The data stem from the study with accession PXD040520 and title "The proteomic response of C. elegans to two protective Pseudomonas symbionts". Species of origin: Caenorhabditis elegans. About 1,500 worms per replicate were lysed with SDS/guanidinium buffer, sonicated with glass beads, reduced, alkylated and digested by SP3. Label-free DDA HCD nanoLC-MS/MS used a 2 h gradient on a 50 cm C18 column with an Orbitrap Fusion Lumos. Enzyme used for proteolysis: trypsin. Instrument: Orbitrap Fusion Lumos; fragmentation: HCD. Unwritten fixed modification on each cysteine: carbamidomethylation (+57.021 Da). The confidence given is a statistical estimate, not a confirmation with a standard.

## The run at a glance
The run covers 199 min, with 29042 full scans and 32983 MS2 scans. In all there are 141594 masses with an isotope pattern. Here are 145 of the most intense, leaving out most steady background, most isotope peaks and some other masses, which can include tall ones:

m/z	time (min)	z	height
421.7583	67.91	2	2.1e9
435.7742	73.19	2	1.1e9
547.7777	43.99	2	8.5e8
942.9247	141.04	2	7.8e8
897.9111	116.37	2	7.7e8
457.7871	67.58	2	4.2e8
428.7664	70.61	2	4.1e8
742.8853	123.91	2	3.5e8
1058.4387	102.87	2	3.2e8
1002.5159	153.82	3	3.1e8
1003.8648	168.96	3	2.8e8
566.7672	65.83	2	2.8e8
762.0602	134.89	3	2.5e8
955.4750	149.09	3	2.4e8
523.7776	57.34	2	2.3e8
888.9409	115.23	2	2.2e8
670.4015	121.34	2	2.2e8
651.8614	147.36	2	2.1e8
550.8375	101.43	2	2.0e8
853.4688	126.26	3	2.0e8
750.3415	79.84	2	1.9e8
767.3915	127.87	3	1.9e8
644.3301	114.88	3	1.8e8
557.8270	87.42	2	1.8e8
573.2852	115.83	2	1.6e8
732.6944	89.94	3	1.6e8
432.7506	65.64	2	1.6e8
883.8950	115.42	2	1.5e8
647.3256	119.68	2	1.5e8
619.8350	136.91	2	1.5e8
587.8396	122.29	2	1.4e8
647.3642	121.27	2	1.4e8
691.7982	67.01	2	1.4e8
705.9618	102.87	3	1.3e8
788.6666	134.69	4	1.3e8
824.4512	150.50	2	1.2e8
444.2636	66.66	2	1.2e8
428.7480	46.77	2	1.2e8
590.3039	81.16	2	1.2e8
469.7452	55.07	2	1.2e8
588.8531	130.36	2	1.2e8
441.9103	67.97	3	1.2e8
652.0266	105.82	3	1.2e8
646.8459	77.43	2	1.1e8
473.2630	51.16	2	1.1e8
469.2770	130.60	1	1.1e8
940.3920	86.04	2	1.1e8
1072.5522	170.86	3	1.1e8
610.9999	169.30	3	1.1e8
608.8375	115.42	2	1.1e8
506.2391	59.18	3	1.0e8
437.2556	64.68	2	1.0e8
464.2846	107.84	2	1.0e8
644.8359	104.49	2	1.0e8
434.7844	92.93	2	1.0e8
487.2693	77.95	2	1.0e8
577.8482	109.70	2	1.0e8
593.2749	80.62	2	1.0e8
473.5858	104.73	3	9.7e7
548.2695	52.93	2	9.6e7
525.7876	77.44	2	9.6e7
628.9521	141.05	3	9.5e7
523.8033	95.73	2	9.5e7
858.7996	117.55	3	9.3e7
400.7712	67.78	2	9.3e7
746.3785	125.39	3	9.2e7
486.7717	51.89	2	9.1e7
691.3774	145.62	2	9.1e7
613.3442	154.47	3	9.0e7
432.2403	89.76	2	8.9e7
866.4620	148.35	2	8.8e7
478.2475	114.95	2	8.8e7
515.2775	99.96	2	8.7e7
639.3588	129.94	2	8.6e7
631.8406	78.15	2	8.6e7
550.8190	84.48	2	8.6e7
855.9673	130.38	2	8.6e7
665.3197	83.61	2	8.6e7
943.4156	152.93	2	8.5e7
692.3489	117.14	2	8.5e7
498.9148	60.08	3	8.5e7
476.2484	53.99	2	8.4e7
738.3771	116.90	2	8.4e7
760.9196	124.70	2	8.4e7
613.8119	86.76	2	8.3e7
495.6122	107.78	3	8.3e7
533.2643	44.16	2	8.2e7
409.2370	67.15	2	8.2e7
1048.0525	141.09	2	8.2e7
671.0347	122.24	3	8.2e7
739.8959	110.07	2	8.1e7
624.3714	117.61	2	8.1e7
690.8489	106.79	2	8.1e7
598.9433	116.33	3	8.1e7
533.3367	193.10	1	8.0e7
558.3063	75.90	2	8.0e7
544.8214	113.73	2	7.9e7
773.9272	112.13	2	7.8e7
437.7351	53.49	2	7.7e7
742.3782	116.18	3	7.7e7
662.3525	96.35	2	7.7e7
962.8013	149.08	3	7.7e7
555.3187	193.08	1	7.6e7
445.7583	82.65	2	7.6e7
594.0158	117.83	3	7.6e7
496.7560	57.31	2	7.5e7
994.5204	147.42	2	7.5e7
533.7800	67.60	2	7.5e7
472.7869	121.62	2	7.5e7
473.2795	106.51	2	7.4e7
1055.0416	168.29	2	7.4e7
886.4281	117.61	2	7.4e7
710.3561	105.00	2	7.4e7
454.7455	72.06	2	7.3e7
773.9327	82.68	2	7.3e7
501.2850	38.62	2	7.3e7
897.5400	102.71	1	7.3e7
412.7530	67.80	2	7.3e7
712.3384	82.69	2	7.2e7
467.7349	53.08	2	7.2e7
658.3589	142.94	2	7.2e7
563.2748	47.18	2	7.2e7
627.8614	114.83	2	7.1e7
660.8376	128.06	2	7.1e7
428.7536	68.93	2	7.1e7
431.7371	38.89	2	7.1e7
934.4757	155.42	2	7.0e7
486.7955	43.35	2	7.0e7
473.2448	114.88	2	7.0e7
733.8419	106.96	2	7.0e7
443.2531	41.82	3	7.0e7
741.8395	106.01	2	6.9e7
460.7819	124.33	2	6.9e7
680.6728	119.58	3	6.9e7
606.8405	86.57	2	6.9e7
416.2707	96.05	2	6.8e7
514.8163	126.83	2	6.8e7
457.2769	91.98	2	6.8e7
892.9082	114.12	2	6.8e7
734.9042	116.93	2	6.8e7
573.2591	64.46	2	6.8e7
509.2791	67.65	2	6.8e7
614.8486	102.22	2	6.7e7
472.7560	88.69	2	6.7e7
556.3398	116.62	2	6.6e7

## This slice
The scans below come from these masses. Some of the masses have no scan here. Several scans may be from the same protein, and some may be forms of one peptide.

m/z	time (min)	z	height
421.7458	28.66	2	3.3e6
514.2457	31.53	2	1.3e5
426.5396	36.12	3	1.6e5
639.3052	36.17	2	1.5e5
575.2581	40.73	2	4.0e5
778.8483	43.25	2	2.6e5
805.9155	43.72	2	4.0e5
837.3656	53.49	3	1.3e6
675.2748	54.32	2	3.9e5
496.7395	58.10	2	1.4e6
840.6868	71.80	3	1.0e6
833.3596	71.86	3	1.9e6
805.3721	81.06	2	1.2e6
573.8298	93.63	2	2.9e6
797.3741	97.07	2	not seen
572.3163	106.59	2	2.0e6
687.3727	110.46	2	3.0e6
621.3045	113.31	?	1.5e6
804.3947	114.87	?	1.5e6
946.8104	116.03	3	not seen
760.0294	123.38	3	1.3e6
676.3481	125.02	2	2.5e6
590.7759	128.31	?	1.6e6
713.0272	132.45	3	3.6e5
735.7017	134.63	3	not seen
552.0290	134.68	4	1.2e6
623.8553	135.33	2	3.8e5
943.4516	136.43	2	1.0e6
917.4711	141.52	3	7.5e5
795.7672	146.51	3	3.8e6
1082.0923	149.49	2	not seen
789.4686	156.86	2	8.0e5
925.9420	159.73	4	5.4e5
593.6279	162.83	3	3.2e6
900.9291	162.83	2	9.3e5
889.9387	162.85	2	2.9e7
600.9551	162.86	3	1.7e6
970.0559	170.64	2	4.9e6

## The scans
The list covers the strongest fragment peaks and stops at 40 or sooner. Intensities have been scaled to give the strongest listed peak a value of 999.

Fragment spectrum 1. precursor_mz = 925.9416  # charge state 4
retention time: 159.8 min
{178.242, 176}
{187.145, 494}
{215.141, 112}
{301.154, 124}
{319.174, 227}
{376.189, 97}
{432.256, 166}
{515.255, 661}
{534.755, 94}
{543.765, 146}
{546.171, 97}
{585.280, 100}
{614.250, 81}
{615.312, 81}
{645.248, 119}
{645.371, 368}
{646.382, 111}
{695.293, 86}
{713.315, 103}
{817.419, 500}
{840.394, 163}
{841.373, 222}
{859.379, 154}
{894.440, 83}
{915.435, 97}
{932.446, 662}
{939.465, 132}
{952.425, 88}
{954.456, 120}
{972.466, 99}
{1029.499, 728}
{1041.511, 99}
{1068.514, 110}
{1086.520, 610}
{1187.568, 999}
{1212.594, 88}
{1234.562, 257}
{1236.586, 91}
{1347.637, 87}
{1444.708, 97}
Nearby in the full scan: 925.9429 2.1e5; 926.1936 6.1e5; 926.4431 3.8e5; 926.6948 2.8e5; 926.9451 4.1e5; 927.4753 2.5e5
Match: TLGDDEEVLFDLVEGKNGPEAANVTGPN(deam)GDNVIGSR with an M+1 precursor
Est. probability: 90%
From: CSD domain-containing protein (cey-2, P91306)
Marked peaks: 319.17 -> y3; 432.26 -> y4; 645.37 -> y6; 817.42 -> y8; 932.45 -> y9; 1029.50 -> y10; 515.26 -> y10++; 1086.52 -> y11; 543.77 -> y11++; 1187.57 -> y12; 215.14 -> b2; 859.38 -> b8; 972.47 -> b9; 1234.56 -> b11; 1347.64 -> b12; 1068.51 -> y11-H2O; 534.76 -> y11-H2O++; 585.28 -> y12-H2O++; 841.37 -> b8-H2O; 954.46 -> b9-H2O; 187.15 -> a2; 376.19 -> LFD internal

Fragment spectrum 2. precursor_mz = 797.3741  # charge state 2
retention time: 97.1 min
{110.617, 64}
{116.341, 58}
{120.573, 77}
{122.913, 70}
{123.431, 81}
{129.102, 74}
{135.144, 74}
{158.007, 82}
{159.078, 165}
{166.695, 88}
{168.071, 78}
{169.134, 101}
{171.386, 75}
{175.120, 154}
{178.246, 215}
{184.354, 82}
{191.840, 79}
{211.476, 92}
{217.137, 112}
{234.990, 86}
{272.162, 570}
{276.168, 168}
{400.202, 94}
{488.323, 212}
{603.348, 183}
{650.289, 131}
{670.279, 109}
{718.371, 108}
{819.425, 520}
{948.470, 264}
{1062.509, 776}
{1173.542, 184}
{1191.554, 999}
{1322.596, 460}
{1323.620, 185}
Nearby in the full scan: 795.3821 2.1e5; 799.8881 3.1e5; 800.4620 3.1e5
Match: SALMENESEDVLTR
Est. probability: 99%
From: Long-chain-fatty-acid--CoA ligase (acs-5, Q9XWD1)
Marked peaks: 175.12 -> y1; 276.17 -> y2; 488.32 -> y4; 603.35 -> y5; 819.43 -> y7; 948.47 -> y8; 1062.51 -> y9; 1191.55 -> y10; 1322.60 -> y11; 159.08 -> b2; 272.16 -> b3; 1173.54 -> y10-H2O

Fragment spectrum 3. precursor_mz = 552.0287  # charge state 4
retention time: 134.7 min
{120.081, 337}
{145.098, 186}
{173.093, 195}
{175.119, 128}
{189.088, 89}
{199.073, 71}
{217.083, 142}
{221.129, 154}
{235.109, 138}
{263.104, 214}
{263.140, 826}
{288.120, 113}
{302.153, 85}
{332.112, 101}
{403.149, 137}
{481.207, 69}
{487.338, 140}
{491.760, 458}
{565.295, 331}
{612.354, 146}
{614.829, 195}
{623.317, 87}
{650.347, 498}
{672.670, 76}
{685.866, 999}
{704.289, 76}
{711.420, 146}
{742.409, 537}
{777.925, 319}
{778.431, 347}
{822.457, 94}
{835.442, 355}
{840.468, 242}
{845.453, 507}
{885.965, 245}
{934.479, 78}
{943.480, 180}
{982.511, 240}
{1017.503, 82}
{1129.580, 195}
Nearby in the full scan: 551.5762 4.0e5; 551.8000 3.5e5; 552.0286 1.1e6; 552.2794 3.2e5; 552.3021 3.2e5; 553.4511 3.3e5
Match: ATFDTDALAAVFHGGEDALKR
Est. probability: 99%
From: Probable acyl-coenzyme A oxidase acox-1.5 (acox-1.5, P34355)
Marked peaks: 175.12 -> y1; 487.34 -> y4; 845.45 -> y8; 982.51 -> y9; 491.76 -> y9++; 1129.58 -> y10; 565.30 -> y10++; 614.83 -> y11++; 650.35 -> y12++; 685.87 -> y13++; 742.41 -> y14++; 777.93 -> y15++; 835.44 -> y16++; 885.97 -> y17++; 943.48 -> y18++; 173.09 -> b2; 934.48 -> y18-H2O++; 302.15 -> b3-H2O; 704.29 -> b7-H2O; 145.10 -> a2; 189.09 -> DT-CO internal; 199.07 -> DT-H2O internal; 217.08 -> DT internal; 235.11 -> FD-CO internal; 263.10 -> FD internal; 288.12 -> TDA internal; 332.11 -> DTD internal; 403.15 -> DTDA internal; 120.08 -> imm F; 778.43 -> y15++ isotope

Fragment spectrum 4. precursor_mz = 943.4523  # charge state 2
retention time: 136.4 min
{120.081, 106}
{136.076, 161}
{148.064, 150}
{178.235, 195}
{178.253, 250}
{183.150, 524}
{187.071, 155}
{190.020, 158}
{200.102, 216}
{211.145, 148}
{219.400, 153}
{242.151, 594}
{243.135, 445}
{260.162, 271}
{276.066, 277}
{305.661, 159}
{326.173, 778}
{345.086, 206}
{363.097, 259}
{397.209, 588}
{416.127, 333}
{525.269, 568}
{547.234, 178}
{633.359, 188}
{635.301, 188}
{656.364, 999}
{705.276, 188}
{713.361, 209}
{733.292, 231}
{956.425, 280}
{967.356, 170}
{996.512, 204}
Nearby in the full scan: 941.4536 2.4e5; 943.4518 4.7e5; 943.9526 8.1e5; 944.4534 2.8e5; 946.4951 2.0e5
Match: CDSALGEAGLGAQPIDAQI
Est. probability: 90%
From: CSD domain-containing protein (cey-2, P91306)
Marked peaks: 260.16 -> y2; 656.36 -> y6; 276.07 -> b2; 363.10 -> b3; 733.29 -> b7; 242.15 -> y2-H2O; 243.14 -> y2-NH3; 345.09 -> b3-H2O; 416.13 -> b4-H2O; 956.43 -> b10-H2O; 326.17 -> PID internal; 397.21 -> PIDA internal; 525.27 -> PIDAQ internal

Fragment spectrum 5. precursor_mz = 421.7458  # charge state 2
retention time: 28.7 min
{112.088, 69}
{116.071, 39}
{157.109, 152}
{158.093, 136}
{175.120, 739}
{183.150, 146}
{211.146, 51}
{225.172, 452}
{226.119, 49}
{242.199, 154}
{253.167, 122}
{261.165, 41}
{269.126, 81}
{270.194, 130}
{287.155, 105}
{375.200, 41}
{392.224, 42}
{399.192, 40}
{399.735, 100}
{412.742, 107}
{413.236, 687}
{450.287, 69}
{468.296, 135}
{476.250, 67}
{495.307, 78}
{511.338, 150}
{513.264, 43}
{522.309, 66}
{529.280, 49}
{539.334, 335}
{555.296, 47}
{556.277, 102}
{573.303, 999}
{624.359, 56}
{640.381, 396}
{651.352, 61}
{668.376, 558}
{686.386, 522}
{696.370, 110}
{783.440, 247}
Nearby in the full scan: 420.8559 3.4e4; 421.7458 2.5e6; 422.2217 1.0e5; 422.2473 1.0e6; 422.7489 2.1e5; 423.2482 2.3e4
Match: RLPTAER
Est. probability: 99%
From: CSD domain-containing protein (cey-2, P91306)
Marked peaks: 175.12 -> y1; 375.20 -> y3; 476.25 -> y4; 573.30 -> y5; 287.16 -> y5++; 686.39 -> y6; 270.19 -> b2; 468.30 -> b4; 539.33 -> b5; 668.38 -> b6; 157.11 -> y1-H2O; 158.09 -> y1-NH3; 555.30 -> y5-H2O; 556.28 -> y5-NH3; 253.17 -> b2-NH3; 450.29 -> b4-H2O; 522.31 -> b5-NH3; 261.17 -> b5-H2O++; 651.35 -> b6-NH3; 242.20 -> a2; 511.34 -> a5; 640.38 -> a6; 412.74 -> prec-H2O++; 413.24 -> prec-NH3++; 183.15 -> LP-CO internal; 211.15 -> LP internal; 399.19 -> PTAE internal; 112.09 -> imm R-NH3

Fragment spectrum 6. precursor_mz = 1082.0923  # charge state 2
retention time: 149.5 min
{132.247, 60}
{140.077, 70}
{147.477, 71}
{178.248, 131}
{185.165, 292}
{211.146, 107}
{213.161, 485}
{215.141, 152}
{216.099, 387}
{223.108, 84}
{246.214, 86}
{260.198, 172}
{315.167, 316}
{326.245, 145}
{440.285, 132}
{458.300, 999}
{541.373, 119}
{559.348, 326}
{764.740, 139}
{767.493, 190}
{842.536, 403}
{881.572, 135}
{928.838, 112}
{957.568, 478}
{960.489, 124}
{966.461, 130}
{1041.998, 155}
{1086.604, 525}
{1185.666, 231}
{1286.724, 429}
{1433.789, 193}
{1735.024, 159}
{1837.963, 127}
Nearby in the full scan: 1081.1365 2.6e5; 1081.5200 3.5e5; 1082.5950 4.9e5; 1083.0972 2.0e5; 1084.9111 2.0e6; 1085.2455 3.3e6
Match: VILTSDTFTVEN(deam)GLLTPTLK
Est. probability: 99%
From: Long-chain-fatty-acid--CoA ligase (acs-5, Q9XWD1)
Marked peaks: 260.20 -> y2; 458.30 -> y4; 559.35 -> y5; 842.54 -> y8; 957.57 -> y9; 1086.60 -> y10; 1185.67 -> y11; 1286.72 -> y12; 1433.79 -> y13; 1837.96 -> y17; 213.16 -> b2; 326.25 -> b3; 440.29 -> y4-H2O; 185.17 -> a2; 215.14 -> LT internal

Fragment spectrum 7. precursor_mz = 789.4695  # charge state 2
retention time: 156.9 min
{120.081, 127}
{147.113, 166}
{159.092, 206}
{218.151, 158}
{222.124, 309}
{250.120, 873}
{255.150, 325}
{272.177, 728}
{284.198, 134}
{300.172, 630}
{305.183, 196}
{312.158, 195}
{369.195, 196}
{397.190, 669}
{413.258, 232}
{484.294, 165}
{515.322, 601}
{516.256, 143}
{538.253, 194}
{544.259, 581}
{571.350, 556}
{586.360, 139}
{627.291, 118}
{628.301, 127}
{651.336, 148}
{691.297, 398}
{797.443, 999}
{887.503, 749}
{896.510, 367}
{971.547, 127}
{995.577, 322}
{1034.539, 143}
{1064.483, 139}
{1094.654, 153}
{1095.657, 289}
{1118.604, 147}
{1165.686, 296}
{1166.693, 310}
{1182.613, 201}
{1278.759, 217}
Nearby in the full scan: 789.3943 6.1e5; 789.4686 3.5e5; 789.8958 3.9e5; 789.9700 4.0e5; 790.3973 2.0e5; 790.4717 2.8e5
Match: WLIAVVVPEPDVLK
Est. probability: 99%
From: Long-chain-fatty-acid--CoA ligase (acs-5, Q9XWD1)
Marked peaks: 147.11 -> y1; 571.35 -> y5; 797.44 -> y7; 896.51 -> y8; 995.58 -> y9; 1094.65 -> y10; 1165.69 -> y11; 1278.76 -> y12; 300.17 -> b2; 413.26 -> b3; 484.29 -> b4; 272.18 -> a2; 284.20 -> IAV internal; 312.16 -> PDV internal; 538.25 -> PEPDV internal; 651.34 -> PEPDVL internal; 159.09 -> imm W; 1166.69 -> y11 isotope

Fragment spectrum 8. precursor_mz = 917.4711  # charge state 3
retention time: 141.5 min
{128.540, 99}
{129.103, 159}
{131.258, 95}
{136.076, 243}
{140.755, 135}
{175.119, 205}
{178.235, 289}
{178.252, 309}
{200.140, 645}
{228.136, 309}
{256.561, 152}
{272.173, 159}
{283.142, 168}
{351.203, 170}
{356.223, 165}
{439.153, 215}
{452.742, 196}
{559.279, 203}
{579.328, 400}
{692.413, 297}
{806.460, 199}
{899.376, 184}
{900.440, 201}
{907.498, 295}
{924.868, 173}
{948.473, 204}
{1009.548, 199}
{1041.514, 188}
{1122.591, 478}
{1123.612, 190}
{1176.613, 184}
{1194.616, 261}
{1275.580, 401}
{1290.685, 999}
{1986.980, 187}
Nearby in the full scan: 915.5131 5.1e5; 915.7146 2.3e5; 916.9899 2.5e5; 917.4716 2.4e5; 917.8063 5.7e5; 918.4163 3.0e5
Match: NLSM(ox)TLVHEFGLTPANTTNIGIYAR with an M+1 precursor
Est. probability: 90%
From: Long-chain-fatty-acid--CoA ligase (acs-5, Q9XWD1)
Marked peaks: 175.12 -> y1; 579.33 -> y5; 692.41 -> y6; 806.46 -> y7; 907.50 -> y8; 1122.59 -> y10; 1290.69 -> y12; 228.14 -> b2; 1041.51 -> b9; 1176.61 -> y11-NH3; 200.14 -> a2; 283.14 -> PAN internal; 136.08 -> imm Y

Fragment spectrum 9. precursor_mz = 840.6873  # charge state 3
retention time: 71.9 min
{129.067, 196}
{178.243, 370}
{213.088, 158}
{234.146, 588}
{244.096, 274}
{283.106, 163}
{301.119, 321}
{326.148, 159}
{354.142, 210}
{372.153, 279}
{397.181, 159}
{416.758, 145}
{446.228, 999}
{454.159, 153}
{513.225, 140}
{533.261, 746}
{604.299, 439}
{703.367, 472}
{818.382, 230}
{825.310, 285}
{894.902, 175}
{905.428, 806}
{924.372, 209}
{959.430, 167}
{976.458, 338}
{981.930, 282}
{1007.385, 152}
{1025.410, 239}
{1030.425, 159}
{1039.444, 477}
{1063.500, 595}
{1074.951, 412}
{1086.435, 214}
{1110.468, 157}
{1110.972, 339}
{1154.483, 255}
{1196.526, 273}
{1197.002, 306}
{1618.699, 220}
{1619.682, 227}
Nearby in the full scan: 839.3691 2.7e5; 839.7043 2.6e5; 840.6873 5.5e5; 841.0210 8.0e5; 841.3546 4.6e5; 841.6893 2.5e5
Match: unidentified

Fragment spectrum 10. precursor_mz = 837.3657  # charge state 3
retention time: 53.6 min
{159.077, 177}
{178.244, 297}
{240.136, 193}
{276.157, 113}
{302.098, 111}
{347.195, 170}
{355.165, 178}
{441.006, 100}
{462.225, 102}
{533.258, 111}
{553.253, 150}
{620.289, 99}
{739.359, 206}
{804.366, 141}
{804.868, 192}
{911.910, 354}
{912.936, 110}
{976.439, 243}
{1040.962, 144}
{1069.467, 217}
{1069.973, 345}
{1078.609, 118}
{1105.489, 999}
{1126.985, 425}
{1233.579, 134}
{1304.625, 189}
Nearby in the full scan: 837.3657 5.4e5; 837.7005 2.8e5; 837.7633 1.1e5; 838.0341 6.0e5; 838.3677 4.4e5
Match: ASVDGEESQSTDAKPQEMSADAEK
Est. probability: 99%
From: CSD domain-containing protein (cey-2, P91306)
Marked peaks: 276.16 -> y2; 347.20 -> y3; 462.23 -> y4; 533.26 -> y5; 620.29 -> y6; 1105.49 -> y10; 553.25 -> y10++; 1233.58 -> y11; 1304.63 -> y12; 804.37 -> y15++; 911.91 -> y17++; 976.44 -> y18++; 1040.96 -> y19++; 1069.47 -> y20++; 1126.99 -> y21++; 159.08 -> b2; 240.14 -> b3-H2O; 355.17 -> b4-H2O; 302.10 -> DGE internal; 804.87 -> y15++ isotope; 1069.97 -> y20++ isotope

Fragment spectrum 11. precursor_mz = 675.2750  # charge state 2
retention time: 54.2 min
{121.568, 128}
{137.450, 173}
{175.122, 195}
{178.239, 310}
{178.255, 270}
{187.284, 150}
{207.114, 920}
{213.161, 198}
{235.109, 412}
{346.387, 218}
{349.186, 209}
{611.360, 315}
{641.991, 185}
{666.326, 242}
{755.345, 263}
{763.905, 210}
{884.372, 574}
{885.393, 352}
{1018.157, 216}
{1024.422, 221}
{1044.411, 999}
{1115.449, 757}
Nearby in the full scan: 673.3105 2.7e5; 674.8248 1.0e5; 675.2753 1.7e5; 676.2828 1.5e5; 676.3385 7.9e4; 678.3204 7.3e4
Match: SFACENYESSR
Est. probability: 99%
From: ABC-type antigen peptide transporter (haf-9, O44897)
Marked peaks: 175.12 -> y1; 349.19 -> y3; 755.35 -> y6; 884.37 -> y7; 1044.41 -> y8; 1115.45 -> y9; 235.11 -> b2; 207.11 -> a2

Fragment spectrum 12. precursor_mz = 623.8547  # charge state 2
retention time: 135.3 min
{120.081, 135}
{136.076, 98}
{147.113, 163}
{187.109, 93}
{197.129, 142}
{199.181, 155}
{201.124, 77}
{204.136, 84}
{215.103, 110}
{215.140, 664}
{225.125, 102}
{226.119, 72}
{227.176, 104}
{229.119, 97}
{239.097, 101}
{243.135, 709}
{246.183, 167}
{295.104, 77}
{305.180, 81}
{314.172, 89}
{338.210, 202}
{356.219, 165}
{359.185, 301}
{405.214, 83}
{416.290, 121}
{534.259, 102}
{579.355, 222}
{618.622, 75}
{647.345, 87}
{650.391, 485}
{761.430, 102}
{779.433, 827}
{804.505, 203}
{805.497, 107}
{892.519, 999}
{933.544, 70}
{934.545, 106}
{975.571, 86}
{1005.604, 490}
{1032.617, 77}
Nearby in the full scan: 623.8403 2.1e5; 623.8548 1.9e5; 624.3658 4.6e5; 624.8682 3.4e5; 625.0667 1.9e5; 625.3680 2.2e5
Match: VDVEGGFLILGK
Est. probability: 85%
From: Survival of motor neuron-related-splicing factor 30 (tdrd-3, Q965Q9)
Marked peaks: 147.11 -> y1; 204.14 -> y2; 804.51 -> y8; 933.54 -> y9; 1032.62 -> y10; 215.10 -> b2; 314.17 -> b3; 187.11 -> a2; 120.08 -> imm F
Likely interfering peptide: ELILEAYGIVK, charge 2, m/z 624.37; its peaks: 243.14 -> b2; 246.18 -> y2; 356.22 -> b3; 416.29 -> y4; 579.36 -> y5; 650.39 -> y6; 779.43 -> y7; 892.52 -> y8; 1005.60 -> y9

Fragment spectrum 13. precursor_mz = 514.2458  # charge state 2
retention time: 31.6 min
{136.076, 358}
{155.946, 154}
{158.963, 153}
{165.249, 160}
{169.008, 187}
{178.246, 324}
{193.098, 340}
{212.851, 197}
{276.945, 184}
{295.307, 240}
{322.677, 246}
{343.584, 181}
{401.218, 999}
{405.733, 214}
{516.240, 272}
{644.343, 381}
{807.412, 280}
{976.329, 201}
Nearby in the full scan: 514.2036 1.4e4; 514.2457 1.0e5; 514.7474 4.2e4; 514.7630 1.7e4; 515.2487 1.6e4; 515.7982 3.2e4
Match: GYYKDPER
Est. probability: 99%
From: Long-chain-fatty-acid--CoA ligase (acs-5, Q9XWD1)
Marked peaks: 401.22 -> y3; 516.24 -> y4; 644.34 -> y5; 322.68 -> y5++; 807.41 -> y6; 193.10 -> a2; 136.08 -> imm Y

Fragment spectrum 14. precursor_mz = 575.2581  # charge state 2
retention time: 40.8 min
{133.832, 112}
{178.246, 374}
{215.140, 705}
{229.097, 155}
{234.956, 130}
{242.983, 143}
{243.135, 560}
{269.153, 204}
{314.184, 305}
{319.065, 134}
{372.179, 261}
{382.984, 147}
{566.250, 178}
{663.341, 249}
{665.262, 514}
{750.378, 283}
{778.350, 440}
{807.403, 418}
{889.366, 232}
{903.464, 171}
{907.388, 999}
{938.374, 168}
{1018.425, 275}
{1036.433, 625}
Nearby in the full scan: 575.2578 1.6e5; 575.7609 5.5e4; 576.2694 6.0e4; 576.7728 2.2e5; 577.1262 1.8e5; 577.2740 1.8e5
Match: IEEICNDEK
Est. probability: 99%
From: Long-chain-fatty-acid--CoA ligase (acs-5, Q9XWD1)
Marked peaks: 665.26 -> y5; 778.35 -> y6; 907.39 -> y7; 1036.43 -> y8; 243.14 -> b2; 372.18 -> b3; 1018.43 -> y8-H2O; 215.14 -> a2; 566.25 -> prec-H2O++

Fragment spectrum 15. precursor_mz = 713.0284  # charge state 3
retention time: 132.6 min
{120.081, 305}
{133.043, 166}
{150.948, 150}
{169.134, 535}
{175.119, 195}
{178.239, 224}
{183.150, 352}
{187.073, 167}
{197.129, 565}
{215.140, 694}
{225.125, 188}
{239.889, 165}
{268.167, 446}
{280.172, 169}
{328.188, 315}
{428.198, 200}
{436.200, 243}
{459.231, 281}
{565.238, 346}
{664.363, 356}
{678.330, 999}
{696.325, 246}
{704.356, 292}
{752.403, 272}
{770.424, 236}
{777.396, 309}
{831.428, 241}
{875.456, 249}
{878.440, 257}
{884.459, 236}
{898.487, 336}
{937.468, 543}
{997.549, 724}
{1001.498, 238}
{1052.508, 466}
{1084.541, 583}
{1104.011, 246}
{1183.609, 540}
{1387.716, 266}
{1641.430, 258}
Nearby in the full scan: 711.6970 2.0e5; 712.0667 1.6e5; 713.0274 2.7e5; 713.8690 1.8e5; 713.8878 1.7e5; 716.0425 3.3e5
Match: VDLMVTGSAPISSTVLETCR with an M+1 precursor
Est. probability: 90%
From: Long-chain-fatty-acid--CoA ligase (acs-5, Q9XWD1)
Marked peaks: 175.12 -> y1; 436.20 -> y3; 565.24 -> y4; 678.33 -> y5; 777.40 -> y6; 878.44 -> y7; 1052.51 -> y9; 328.19 -> b3; 459.23 -> b4; 133.04 -> imm C(cam)

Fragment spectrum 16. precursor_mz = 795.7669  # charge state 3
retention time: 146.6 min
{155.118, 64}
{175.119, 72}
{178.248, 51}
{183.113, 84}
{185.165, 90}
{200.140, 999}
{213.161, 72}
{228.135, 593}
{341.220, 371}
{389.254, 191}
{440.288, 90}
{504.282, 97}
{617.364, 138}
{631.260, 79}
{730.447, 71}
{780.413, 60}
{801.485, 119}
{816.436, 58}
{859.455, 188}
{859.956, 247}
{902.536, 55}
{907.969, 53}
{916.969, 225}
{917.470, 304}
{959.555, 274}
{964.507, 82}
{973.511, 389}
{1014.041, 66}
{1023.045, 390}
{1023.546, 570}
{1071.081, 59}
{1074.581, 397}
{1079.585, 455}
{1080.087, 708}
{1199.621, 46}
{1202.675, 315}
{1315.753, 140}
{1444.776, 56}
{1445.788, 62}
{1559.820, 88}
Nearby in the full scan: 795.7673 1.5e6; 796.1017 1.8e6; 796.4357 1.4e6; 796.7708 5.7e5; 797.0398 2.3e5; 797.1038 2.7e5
Match: NIIVIDSADELKDGTAIIDTIR
Est. probability: 99%
From: Long-chain-fatty-acid--CoA ligase (acs-5, Q9XWD1)
Marked peaks: 175.12 -> y1; 389.25 -> y3; 504.28 -> y4; 617.36 -> y5; 730.45 -> y6; 801.49 -> y7; 902.54 -> y8; 959.56 -> y9; 1074.58 -> y10; 1202.68 -> y11; 1315.75 -> y12; 1559.82 -> y14; 780.41 -> y14++; 859.46 -> y16++; 916.97 -> y17++; 973.51 -> y18++; 1023.05 -> y19++; 1079.59 -> y20++; 228.14 -> b2; 341.22 -> b3; 440.29 -> b4; 907.97 -> y17-H2O++; 964.51 -> y18-H2O++; 1014.04 -> y19-H2O++; 1071.08 -> y20-NH3++; 200.14 -> a2; 185.17 -> IV-CO internal; 213.16 -> IV internal; 859.96 -> y16++ isotope; 917.47 -> y17++ isotope; 1023.55 -> y19++ isotope; 1080.09 -> y20++ isotope

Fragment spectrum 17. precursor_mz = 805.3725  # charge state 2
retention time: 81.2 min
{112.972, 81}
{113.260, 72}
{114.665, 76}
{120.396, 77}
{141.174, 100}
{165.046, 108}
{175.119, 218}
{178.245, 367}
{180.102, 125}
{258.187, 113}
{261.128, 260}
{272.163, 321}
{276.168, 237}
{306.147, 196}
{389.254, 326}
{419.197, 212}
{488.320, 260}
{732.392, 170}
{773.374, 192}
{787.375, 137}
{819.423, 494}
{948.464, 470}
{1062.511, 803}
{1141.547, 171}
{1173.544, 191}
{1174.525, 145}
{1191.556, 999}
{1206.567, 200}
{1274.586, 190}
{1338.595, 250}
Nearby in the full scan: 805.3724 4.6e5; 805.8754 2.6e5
Compared with scan 2, this peptide measures about 16.00 Da heavier. Recurring here: scan 2's b3, y1, y2, y4, y7, y8, y9 and y10. Shifted by that mass: scan 2's y11 to 1338.60.
Match: SALM(ox)ENESEDVLTR
Est. probability: 99%
From: Long-chain-fatty-acid--CoA ligase (acs-5, Q9XWD1)
Marked peaks: 175.12 -> y1; 276.17 -> y2; 389.25 -> y3; 488.32 -> y4; 732.39 -> y6; 819.42 -> y7; 948.46 -> y8; 1062.51 -> y9; 1191.56 -> y10; 1338.60 -> y11; 272.16 -> b3; 419.20 -> b4; 1173.54 -> y10-H2O; 1174.53 -> y10-NH3; 1274.59 -> y11-CH4SO; 773.37 -> prec-CH4SO++; 261.13 -> LM(ox) internal

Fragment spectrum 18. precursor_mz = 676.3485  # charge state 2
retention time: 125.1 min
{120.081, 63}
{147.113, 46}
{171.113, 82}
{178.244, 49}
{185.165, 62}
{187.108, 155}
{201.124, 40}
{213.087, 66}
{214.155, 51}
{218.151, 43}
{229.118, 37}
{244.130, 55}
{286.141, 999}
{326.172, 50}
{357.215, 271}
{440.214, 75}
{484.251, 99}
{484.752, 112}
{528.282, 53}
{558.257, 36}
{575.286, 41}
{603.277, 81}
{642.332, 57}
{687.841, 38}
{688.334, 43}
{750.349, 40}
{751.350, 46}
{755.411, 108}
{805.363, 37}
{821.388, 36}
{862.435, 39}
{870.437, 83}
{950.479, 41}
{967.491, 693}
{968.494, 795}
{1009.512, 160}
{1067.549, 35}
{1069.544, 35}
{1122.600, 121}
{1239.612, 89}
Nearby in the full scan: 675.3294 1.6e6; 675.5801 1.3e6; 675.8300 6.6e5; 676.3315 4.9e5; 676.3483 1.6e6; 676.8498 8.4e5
Match: LGDVPDLNYFAK
Est. probability: 99%
From: Long-chain-fatty-acid--CoA ligase (acs-5, Q9XWD1)
Marked peaks: 147.11 -> y1; 218.15 -> y2; 528.28 -> y4; 642.33 -> y5; 755.41 -> y6; 870.44 -> y7; 967.49 -> y8; 484.25 -> y8++; 171.11 -> b2; 286.14 -> b3; 201.12 -> y2-NH3; 213.09 -> PD internal; 229.12 -> DL internal; 326.17 -> PDL internal; 440.21 -> PDLN internal; 603.28 -> PDLNY internal; 750.35 -> PDLNYF internal; 120.08 -> imm F; 484.75 -> y8++ isotope; 968.49 -> y8 isotope

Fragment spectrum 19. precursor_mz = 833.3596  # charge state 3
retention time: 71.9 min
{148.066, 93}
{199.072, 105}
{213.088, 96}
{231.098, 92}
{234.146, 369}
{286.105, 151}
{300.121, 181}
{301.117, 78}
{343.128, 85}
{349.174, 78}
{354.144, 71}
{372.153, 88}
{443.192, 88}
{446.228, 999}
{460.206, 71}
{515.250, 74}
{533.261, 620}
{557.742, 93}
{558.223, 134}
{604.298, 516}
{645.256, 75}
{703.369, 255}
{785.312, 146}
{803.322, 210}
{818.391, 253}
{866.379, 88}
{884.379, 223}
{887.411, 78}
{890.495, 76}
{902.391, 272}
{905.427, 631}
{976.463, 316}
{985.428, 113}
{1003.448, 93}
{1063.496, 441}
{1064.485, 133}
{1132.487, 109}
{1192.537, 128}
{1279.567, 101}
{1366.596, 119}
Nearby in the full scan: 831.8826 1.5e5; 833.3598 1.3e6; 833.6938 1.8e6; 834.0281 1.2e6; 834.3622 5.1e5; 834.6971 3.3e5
Match: GAGDAADSSAVTESSESASDVASPDSK
Est. probability: 99%
From: CSD domain-containing protein (cey-2, P91306)
Marked peaks: 234.15 -> y2; 349.17 -> y3; 446.23 -> y4; 533.26 -> y5; 604.30 -> y6; 703.37 -> y7; 818.39 -> y8; 905.43 -> y9; 976.46 -> y10; 1063.50 -> y11; 1192.54 -> y12; 1279.57 -> y13; 1366.60 -> y14; 301.12 -> b4; 372.15 -> b5; 443.19 -> b6; 558.22 -> b7; 645.26 -> b8; 803.32 -> b10; 902.39 -> b11; 1003.45 -> b12; 1132.49 -> b13; 515.25 -> y5-H2O; 887.41 -> y9-H2O; 354.14 -> b5-H2O; 785.31 -> b10-H2O; 884.38 -> b11-H2O; 985.43 -> b12-H2O; 213.09 -> PD internal; 231.10 -> TE internal; 300.12 -> SPD internal

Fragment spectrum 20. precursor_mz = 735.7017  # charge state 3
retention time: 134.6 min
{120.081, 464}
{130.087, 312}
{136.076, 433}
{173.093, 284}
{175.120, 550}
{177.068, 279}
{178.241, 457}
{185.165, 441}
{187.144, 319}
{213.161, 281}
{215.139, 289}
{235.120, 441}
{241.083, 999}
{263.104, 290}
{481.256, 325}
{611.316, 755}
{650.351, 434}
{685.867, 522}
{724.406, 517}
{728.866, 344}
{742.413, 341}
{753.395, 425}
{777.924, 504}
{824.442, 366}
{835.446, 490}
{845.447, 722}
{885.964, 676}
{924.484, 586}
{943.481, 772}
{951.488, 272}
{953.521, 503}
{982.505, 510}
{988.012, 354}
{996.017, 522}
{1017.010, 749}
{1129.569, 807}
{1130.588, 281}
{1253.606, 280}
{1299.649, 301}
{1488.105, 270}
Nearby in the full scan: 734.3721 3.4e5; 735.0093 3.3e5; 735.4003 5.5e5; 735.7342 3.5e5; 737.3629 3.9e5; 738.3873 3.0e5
The same neutral mass as scan 3, at another charge and at about the same time. Shared peaks include that scan's y10, y12++, y13++, y14++, y15++, y16++, y17++ and y18++.
Match: ATFDTDALAAVFHGGEDALKR
Est. probability: 99%
From: Probable acyl-coenzyme A oxidase acox-1.5 (acox-1.5, P34355)
Marked peaks: 175.12 -> y1; 845.45 -> y8; 982.51 -> y9; 1129.57 -> y10; 650.35 -> y12++; 685.87 -> y13++; 742.41 -> y14++; 777.92 -> y15++; 835.45 -> y16++; 885.96 -> y17++; 943.48 -> y18++; 1017.01 -> y19++; 173.09 -> b2; 263.10 -> FD internal; 120.08 -> imm F

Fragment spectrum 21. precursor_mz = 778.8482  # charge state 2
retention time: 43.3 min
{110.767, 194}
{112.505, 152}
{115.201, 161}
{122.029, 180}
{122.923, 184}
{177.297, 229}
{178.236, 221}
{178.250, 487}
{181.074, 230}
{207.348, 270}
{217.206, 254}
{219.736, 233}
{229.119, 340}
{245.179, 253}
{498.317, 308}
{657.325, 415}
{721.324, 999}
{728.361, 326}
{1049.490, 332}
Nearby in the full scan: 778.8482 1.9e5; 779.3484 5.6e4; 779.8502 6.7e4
Match: VENTGTYAPDGM(ox)TGK
Est. probability: 60%
From: ABC-type antigen peptide transporter (haf-9, O44897), if the peptide is right
Marked peaks: 721.32 -> y7; 229.12 -> b2; 657.33 -> y7-CH4SO; 728.36 -> y8-CH4SO; 1049.49 -> y11-CH4SO

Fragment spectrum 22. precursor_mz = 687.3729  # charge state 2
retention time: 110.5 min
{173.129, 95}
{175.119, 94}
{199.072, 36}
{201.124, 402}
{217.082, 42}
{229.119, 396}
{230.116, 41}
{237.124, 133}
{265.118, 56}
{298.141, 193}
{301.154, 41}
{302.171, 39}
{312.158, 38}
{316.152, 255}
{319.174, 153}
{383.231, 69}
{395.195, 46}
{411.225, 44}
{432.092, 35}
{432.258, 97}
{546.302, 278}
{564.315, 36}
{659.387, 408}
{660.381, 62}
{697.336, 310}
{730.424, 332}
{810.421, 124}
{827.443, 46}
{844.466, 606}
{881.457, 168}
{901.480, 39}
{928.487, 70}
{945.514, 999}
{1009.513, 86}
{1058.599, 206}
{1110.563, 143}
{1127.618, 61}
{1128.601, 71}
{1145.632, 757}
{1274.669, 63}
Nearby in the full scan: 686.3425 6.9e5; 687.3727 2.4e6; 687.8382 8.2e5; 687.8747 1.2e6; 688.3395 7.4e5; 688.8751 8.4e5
Match: VESLTNALNLGSR
Est. probability: 99%
From: Long-chain-fatty-acid--CoA ligase (acs-5, Q9XWD1)
Marked peaks: 175.12 -> y1; 319.17 -> y3; 432.26 -> y4; 546.30 -> y5; 659.39 -> y6; 730.42 -> y7; 844.47 -> y8; 945.51 -> y9; 1058.60 -> y10; 1145.63 -> y11; 1274.67 -> y12; 229.12 -> b2; 316.15 -> b3; 827.44 -> y8-NH3; 928.49 -> y9-NH3; 1127.62 -> y11-H2O; 1128.60 -> y11-NH3; 564.32 -> y11-H2O++; 298.14 -> b3-H2O; 411.23 -> b4-H2O; 201.12 -> a2; 199.07 -> ES-H2O internal; 217.08 -> ES internal; 302.17 -> SLT internal

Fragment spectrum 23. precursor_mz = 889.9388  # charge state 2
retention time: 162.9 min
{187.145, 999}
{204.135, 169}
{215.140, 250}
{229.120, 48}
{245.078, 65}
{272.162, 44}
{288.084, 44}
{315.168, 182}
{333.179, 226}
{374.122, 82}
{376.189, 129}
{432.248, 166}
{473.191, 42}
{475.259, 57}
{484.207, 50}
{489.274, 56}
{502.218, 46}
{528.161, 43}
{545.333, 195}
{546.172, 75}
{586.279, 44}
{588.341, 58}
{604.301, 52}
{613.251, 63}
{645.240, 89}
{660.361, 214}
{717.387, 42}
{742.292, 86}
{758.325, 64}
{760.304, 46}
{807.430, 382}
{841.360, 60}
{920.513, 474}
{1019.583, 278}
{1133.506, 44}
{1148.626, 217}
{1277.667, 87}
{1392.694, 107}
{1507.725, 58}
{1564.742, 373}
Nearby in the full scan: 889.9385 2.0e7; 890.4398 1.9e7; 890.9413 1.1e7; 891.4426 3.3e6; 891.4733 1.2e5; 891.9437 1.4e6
Match: TLGDDEEVLFDLVEGK
Est. probability: 99%
From: CSD domain-containing protein (cey-2, P91306)
Marked peaks: 204.14 -> y2; 333.18 -> y3; 432.25 -> y4; 545.33 -> y5; 660.36 -> y6; 807.43 -> y7; 920.51 -> y8; 1019.58 -> y9; 1148.63 -> y10; 1277.67 -> y11; 1392.69 -> y12; 1507.73 -> y13; 1564.74 -> y14; 215.14 -> b2; 272.16 -> b3; 502.22 -> b5; 760.30 -> b7; 315.17 -> y3-H2O; 484.21 -> b5-H2O; 613.25 -> b6-H2O; 742.29 -> b7-H2O; 841.36 -> b8-H2O; 187.15 -> a2; 229.12 -> EV internal; 245.08 -> DE internal; 288.08 -> GDD internal; 374.12 -> DEE internal; 376.19 -> LFD internal; 473.19 -> DEEV internal; 475.26 -> VLFD internal; 489.27 -> EVLF internal

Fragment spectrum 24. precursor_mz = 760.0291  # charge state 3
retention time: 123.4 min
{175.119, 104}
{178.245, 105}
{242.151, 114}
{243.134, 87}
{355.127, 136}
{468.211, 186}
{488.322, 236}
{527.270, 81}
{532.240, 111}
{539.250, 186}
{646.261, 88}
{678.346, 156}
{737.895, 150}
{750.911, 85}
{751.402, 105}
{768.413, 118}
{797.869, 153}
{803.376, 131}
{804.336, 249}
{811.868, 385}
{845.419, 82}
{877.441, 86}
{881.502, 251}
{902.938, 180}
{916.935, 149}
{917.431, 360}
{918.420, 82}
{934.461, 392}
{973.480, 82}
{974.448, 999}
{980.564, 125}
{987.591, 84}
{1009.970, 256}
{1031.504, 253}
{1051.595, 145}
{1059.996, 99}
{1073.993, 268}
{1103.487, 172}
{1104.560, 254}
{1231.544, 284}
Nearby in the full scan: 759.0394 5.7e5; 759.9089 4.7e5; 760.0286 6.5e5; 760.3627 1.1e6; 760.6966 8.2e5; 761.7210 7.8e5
Match: VDRCDSALGEAGLGAQPIDAQI with a sodium ion in place of a proton (+21.982 Da); the site is not settled
Est. probability: 90%
From: CSD domain-containing protein (cey-2, P91306)
Marked peaks: 468.21 -> y4; 678.35 -> y6; 877.44 -> y8; 934.46 -> y9; 1104.56 -> y11; 646.26 -> b5; 804.34 -> b7; 917.43 -> b8; 974.45 -> b9; 1103.49 -> b10; 1231.54 -> b12; 1009.97 -> b20++; 1073.99 -> b21++; 242.15 -> y2-H2O; 243.13 -> y2-NH3

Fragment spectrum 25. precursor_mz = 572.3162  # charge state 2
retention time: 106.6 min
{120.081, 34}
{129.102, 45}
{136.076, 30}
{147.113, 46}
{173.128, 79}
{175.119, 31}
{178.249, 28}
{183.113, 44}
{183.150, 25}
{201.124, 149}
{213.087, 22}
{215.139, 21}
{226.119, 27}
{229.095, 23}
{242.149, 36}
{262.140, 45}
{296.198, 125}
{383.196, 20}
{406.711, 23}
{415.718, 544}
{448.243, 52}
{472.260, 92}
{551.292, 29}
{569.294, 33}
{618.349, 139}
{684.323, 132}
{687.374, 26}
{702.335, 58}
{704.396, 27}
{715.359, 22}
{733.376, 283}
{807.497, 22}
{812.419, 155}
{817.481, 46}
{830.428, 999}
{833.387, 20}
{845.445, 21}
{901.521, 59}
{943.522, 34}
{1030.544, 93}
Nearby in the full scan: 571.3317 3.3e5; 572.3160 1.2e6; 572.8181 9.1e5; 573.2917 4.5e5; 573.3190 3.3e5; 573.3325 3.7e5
Match: LSLPN(deam)GLSVDK
Est. probability: 99%
From: Long-chain-fatty-acid--CoA ligase (acs-5, Q9XWD1)
Marked peaks: 147.11 -> y1; 262.14 -> y2; 448.24 -> y4; 618.35 -> y6; 733.38 -> y7; 830.43 -> y8; 415.72 -> y8++; 943.52 -> y9; 472.26 -> y9++; 1030.54 -> y10; 201.12 -> b2; 129.10 -> y1-H2O; 715.36 -> y7-H2O; 812.42 -> y8-H2O; 406.71 -> y8-H2O++; 183.11 -> b2-H2O; 296.20 -> b3-H2O; 173.13 -> a2; 213.09 -> PN(deam) internal; 383.20 -> LPN(deam)G internal; 569.29 -> PN(deam)GLSV internal

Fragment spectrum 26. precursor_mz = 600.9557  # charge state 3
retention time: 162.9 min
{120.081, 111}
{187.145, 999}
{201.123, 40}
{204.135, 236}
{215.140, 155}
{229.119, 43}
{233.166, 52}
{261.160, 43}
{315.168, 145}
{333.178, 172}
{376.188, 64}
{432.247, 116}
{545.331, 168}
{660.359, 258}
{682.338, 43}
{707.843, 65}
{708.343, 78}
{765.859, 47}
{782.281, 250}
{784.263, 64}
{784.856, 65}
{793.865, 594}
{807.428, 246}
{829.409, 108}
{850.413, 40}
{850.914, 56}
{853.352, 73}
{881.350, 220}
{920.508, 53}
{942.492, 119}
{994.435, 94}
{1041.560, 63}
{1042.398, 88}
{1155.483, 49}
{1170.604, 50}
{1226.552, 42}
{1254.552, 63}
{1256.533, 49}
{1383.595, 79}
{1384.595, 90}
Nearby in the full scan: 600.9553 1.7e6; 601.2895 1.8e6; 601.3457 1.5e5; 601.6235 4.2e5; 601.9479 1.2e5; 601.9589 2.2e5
Against scan 23, this peptide measures about 21.98 Da heavier. The peaks in common include scan 23's b2, y2, y3, y4, y5, y6, y7 and y8. Moved by the same mass: that scan's b7 to 782.28, y10 to 1170.60.
Match: TLGDDEEVLFDLVEGK and a sodium ion in place of a proton (+21.982 Da), position not fixed by the fragments
Est. probability: 90%
From: CSD domain-containing protein (cey-2, P91306)
Marked peaks: 204.14 -> y2; 333.18 -> y3; 432.25 -> y4; 545.33 -> y5; 660.36 -> y6; 807.43 -> y7; 920.51 -> y8; 1170.60 -> y10; 707.84 -> y12++; 793.87 -> y14++; 850.41 -> y15++; 215.14 -> b2; 782.28 -> b7; 881.35 -> b8; 994.44 -> b9; 1256.53 -> b11; 315.17 -> y3-H2O; 784.86 -> y14-H2O++; 187.15 -> a2; 853.35 -> a8; 201.12 -> DL-CO internal; 229.12 -> DL internal; 233.17 -> LF-CO internal; 261.16 -> LF internal; 376.19 -> LFD internal; 120.08 -> imm F; 708.34 -> y12++ isotope; 850.91 -> y15++ isotope

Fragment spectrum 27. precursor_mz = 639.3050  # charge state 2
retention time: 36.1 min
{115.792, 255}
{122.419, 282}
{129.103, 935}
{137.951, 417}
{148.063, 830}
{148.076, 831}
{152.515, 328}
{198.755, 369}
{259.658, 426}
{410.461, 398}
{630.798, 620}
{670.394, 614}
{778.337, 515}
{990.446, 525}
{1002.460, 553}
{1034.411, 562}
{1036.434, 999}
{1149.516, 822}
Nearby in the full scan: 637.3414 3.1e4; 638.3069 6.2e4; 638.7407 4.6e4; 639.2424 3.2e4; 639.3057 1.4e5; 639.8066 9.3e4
Match: KIEEICNDEK
Est. probability: 90%
From: Long-chain-fatty-acid--CoA ligase (acs-5, Q9XWD1)
Marked peaks: 778.34 -> y6; 1036.43 -> y8; 1149.52 -> y9; 1002.46 -> b8; 129.10 -> y1-H2O; 630.80 -> prec-NH3++

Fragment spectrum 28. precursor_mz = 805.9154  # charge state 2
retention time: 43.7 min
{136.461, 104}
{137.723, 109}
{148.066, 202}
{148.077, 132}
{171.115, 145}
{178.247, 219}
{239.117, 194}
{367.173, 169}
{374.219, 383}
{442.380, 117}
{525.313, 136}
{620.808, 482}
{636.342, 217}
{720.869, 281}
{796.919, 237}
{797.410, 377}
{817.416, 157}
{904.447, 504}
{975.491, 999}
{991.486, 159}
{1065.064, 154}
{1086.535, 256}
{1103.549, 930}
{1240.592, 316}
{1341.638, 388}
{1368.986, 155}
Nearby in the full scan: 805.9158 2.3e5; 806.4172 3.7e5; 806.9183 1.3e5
Match: AVVTHQASQSIDQAR
Est. probability: 99%
From: Probable acyl-coenzyme A oxidase acox-1.5 (acox-1.5, P34355)
Marked peaks: 374.22 -> y3; 817.42 -> y7; 904.45 -> y8; 975.49 -> y9; 1103.55 -> y10; 1240.59 -> y11; 620.81 -> y11++; 1341.64 -> y12; 720.87 -> y13++; 171.12 -> b2; 636.34 -> b6; 1086.54 -> y10-NH3; 991.49 -> b10-H2O; 796.92 -> prec-H2O++; 797.41 -> prec-NH3++; 239.12 -> TH internal; 367.17 -> THQ internal

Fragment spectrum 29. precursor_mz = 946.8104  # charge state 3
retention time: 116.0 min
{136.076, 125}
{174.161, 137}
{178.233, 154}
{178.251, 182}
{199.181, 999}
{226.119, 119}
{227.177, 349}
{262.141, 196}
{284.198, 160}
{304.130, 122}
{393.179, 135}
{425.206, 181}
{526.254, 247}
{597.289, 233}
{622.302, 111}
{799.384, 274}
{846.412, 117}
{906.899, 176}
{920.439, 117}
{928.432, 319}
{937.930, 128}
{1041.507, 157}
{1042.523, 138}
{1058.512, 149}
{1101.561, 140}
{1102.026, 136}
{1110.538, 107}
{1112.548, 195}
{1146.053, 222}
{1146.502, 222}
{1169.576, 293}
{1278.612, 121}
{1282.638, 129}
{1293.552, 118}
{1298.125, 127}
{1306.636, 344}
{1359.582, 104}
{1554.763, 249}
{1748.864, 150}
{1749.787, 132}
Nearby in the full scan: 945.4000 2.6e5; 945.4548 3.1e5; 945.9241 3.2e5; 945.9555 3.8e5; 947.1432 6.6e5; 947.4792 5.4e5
Match: IIGTYAQTELGHGTNLGAIETTATYDK
Est. probability: 99%
From: Probable acyl-coenzyme A oxidase acox-1.5 (acox-1.5, P34355)
Marked peaks: 262.14 -> y2; 425.21 -> y3; 526.25 -> y4; 597.29 -> y5; 799.38 -> y7; 928.43 -> y8; 1041.51 -> y9; 1112.55 -> y10; 1169.58 -> y11; 1282.64 -> y12; 1554.76 -> y15; 846.41 -> y16++; 1748.86 -> y17; 1110.54 -> y21++; 1146.05 -> y22++; 1306.64 -> y25++; 227.18 -> b2; 284.20 -> b3; 1102.03 -> y21-NH3++; 1298.13 -> y25-NH3++; 199.18 -> a2; 393.18 -> GTYA internal; 136.08 -> imm Y

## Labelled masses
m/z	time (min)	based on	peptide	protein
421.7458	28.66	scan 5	RLPTAER	cey-2
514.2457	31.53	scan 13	GYYKDPER	acs-5
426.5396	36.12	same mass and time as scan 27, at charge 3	KIEEICNDEK	acs-5
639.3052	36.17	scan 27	KIEEICNDEK	acs-5
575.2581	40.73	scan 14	IEEICNDEK	acs-5
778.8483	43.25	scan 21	VENTGTYAPDGM(ox)TGK (uncertain)	haf-9, if the peptide is right
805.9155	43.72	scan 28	AVVTHQASQSIDQAR	acox-1.5
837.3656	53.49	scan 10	ASVDGEESQSTDAKPQEMSADAEK	cey-2
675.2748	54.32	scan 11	SFACENYESSR	haf-9
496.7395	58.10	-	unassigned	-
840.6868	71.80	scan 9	unassigned	-
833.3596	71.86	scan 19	GAGDAADSSAVTESSESASDVASPDSK	cey-2
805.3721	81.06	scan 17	SALM(ox)ENESEDVLTR	acs-5
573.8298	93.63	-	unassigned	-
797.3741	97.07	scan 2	SALMENESEDVLTR	acs-5
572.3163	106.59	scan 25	LSLPN(deam)GLSVDK	acs-5
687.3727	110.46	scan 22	VESLTNALNLGSR	acs-5
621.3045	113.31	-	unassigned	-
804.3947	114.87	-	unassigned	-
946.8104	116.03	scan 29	IIGTYAQTELGHGTNLGAIETTATYDK	acox-1.5
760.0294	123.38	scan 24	VDRCDSALGEAGLGAQPIDAQI plus a sodium ion in place of a proton (+21.982 Da), site not determined	cey-2
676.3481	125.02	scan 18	LGDVPDLNYFAK	acs-5
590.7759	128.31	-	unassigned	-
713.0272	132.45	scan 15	VDLMVTGSAPISSTVLETCR with an M+1 precursor	acs-5
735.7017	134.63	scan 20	ATFDTDALAAVFHGGEDALKR	acox-1.5
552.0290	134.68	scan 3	ATFDTDALAAVFHGGEDALKR	acox-1.5
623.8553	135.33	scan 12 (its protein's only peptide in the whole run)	VDVEGGFLILGK	tdrd-3 (rests on one peptide)
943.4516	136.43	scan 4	CDSALGEAGLGAQPIDAQI	cey-2
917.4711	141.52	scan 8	NLSM(ox)TLVHEFGLTPANTTNIGIYAR with an M+1 precursor	acs-5
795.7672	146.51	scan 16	NIIVIDSADELKDGTAIIDTIR	acs-5
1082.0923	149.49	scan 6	VILTSDTFTVEN(deam)GLLTPTLK	acs-5
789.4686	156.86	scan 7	WLIAVVVPEPDVLK	acs-5
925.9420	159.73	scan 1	TLGDDEEVLFDLVEGKNGPEAANVTGPN(deam)GDNVIGSR with an M+1 precursor	cey-2
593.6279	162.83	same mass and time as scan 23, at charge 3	TLGDDEEVLFDLVEGK	cey-2
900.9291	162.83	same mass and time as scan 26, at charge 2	TLGDDEEVLFDLVEGK with a sodium ion in place of a proton (+21.982 Da) (unlocalised)	cey-2
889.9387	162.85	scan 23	TLGDDEEVLFDLVEGK	cey-2
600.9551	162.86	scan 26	TLGDDEEVLFDLVEGK + a sodium ion in place of a proton (+21.982 Da) (site open)	cey-2
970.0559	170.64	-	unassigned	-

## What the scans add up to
- Scans 1, 4, 5, 10, 19, 23, 24 and 26: 7 peptides of CSD domain-containing protein (cey-2, P91306). These scans cover residues 42-48, 110-145, 162-185, 205-231 and 246-267 of its 267 residues.
- Scans 2, 6, 7, 8, 13, 14, 15, 16, 17, 18, 22, 25 and 27: 12 peptides of Long-chain-fatty-acid--CoA ligase (acs-5, Q9XWD1). These scans cover residues 30-40, 54-67, 116-140, 206-240, 415-434, 478-489, 505-512, 583-596, 608-617 and 644-663 of its 687 residues.
- Scans 3, 20, 28 and 29: 3 peptides of Probable acyl-coenzyme A oxidase acox-1.5 (acox-1.5, P34355). These scans cover residues 22-42, 144-170 and 391-405 of its 659 residues.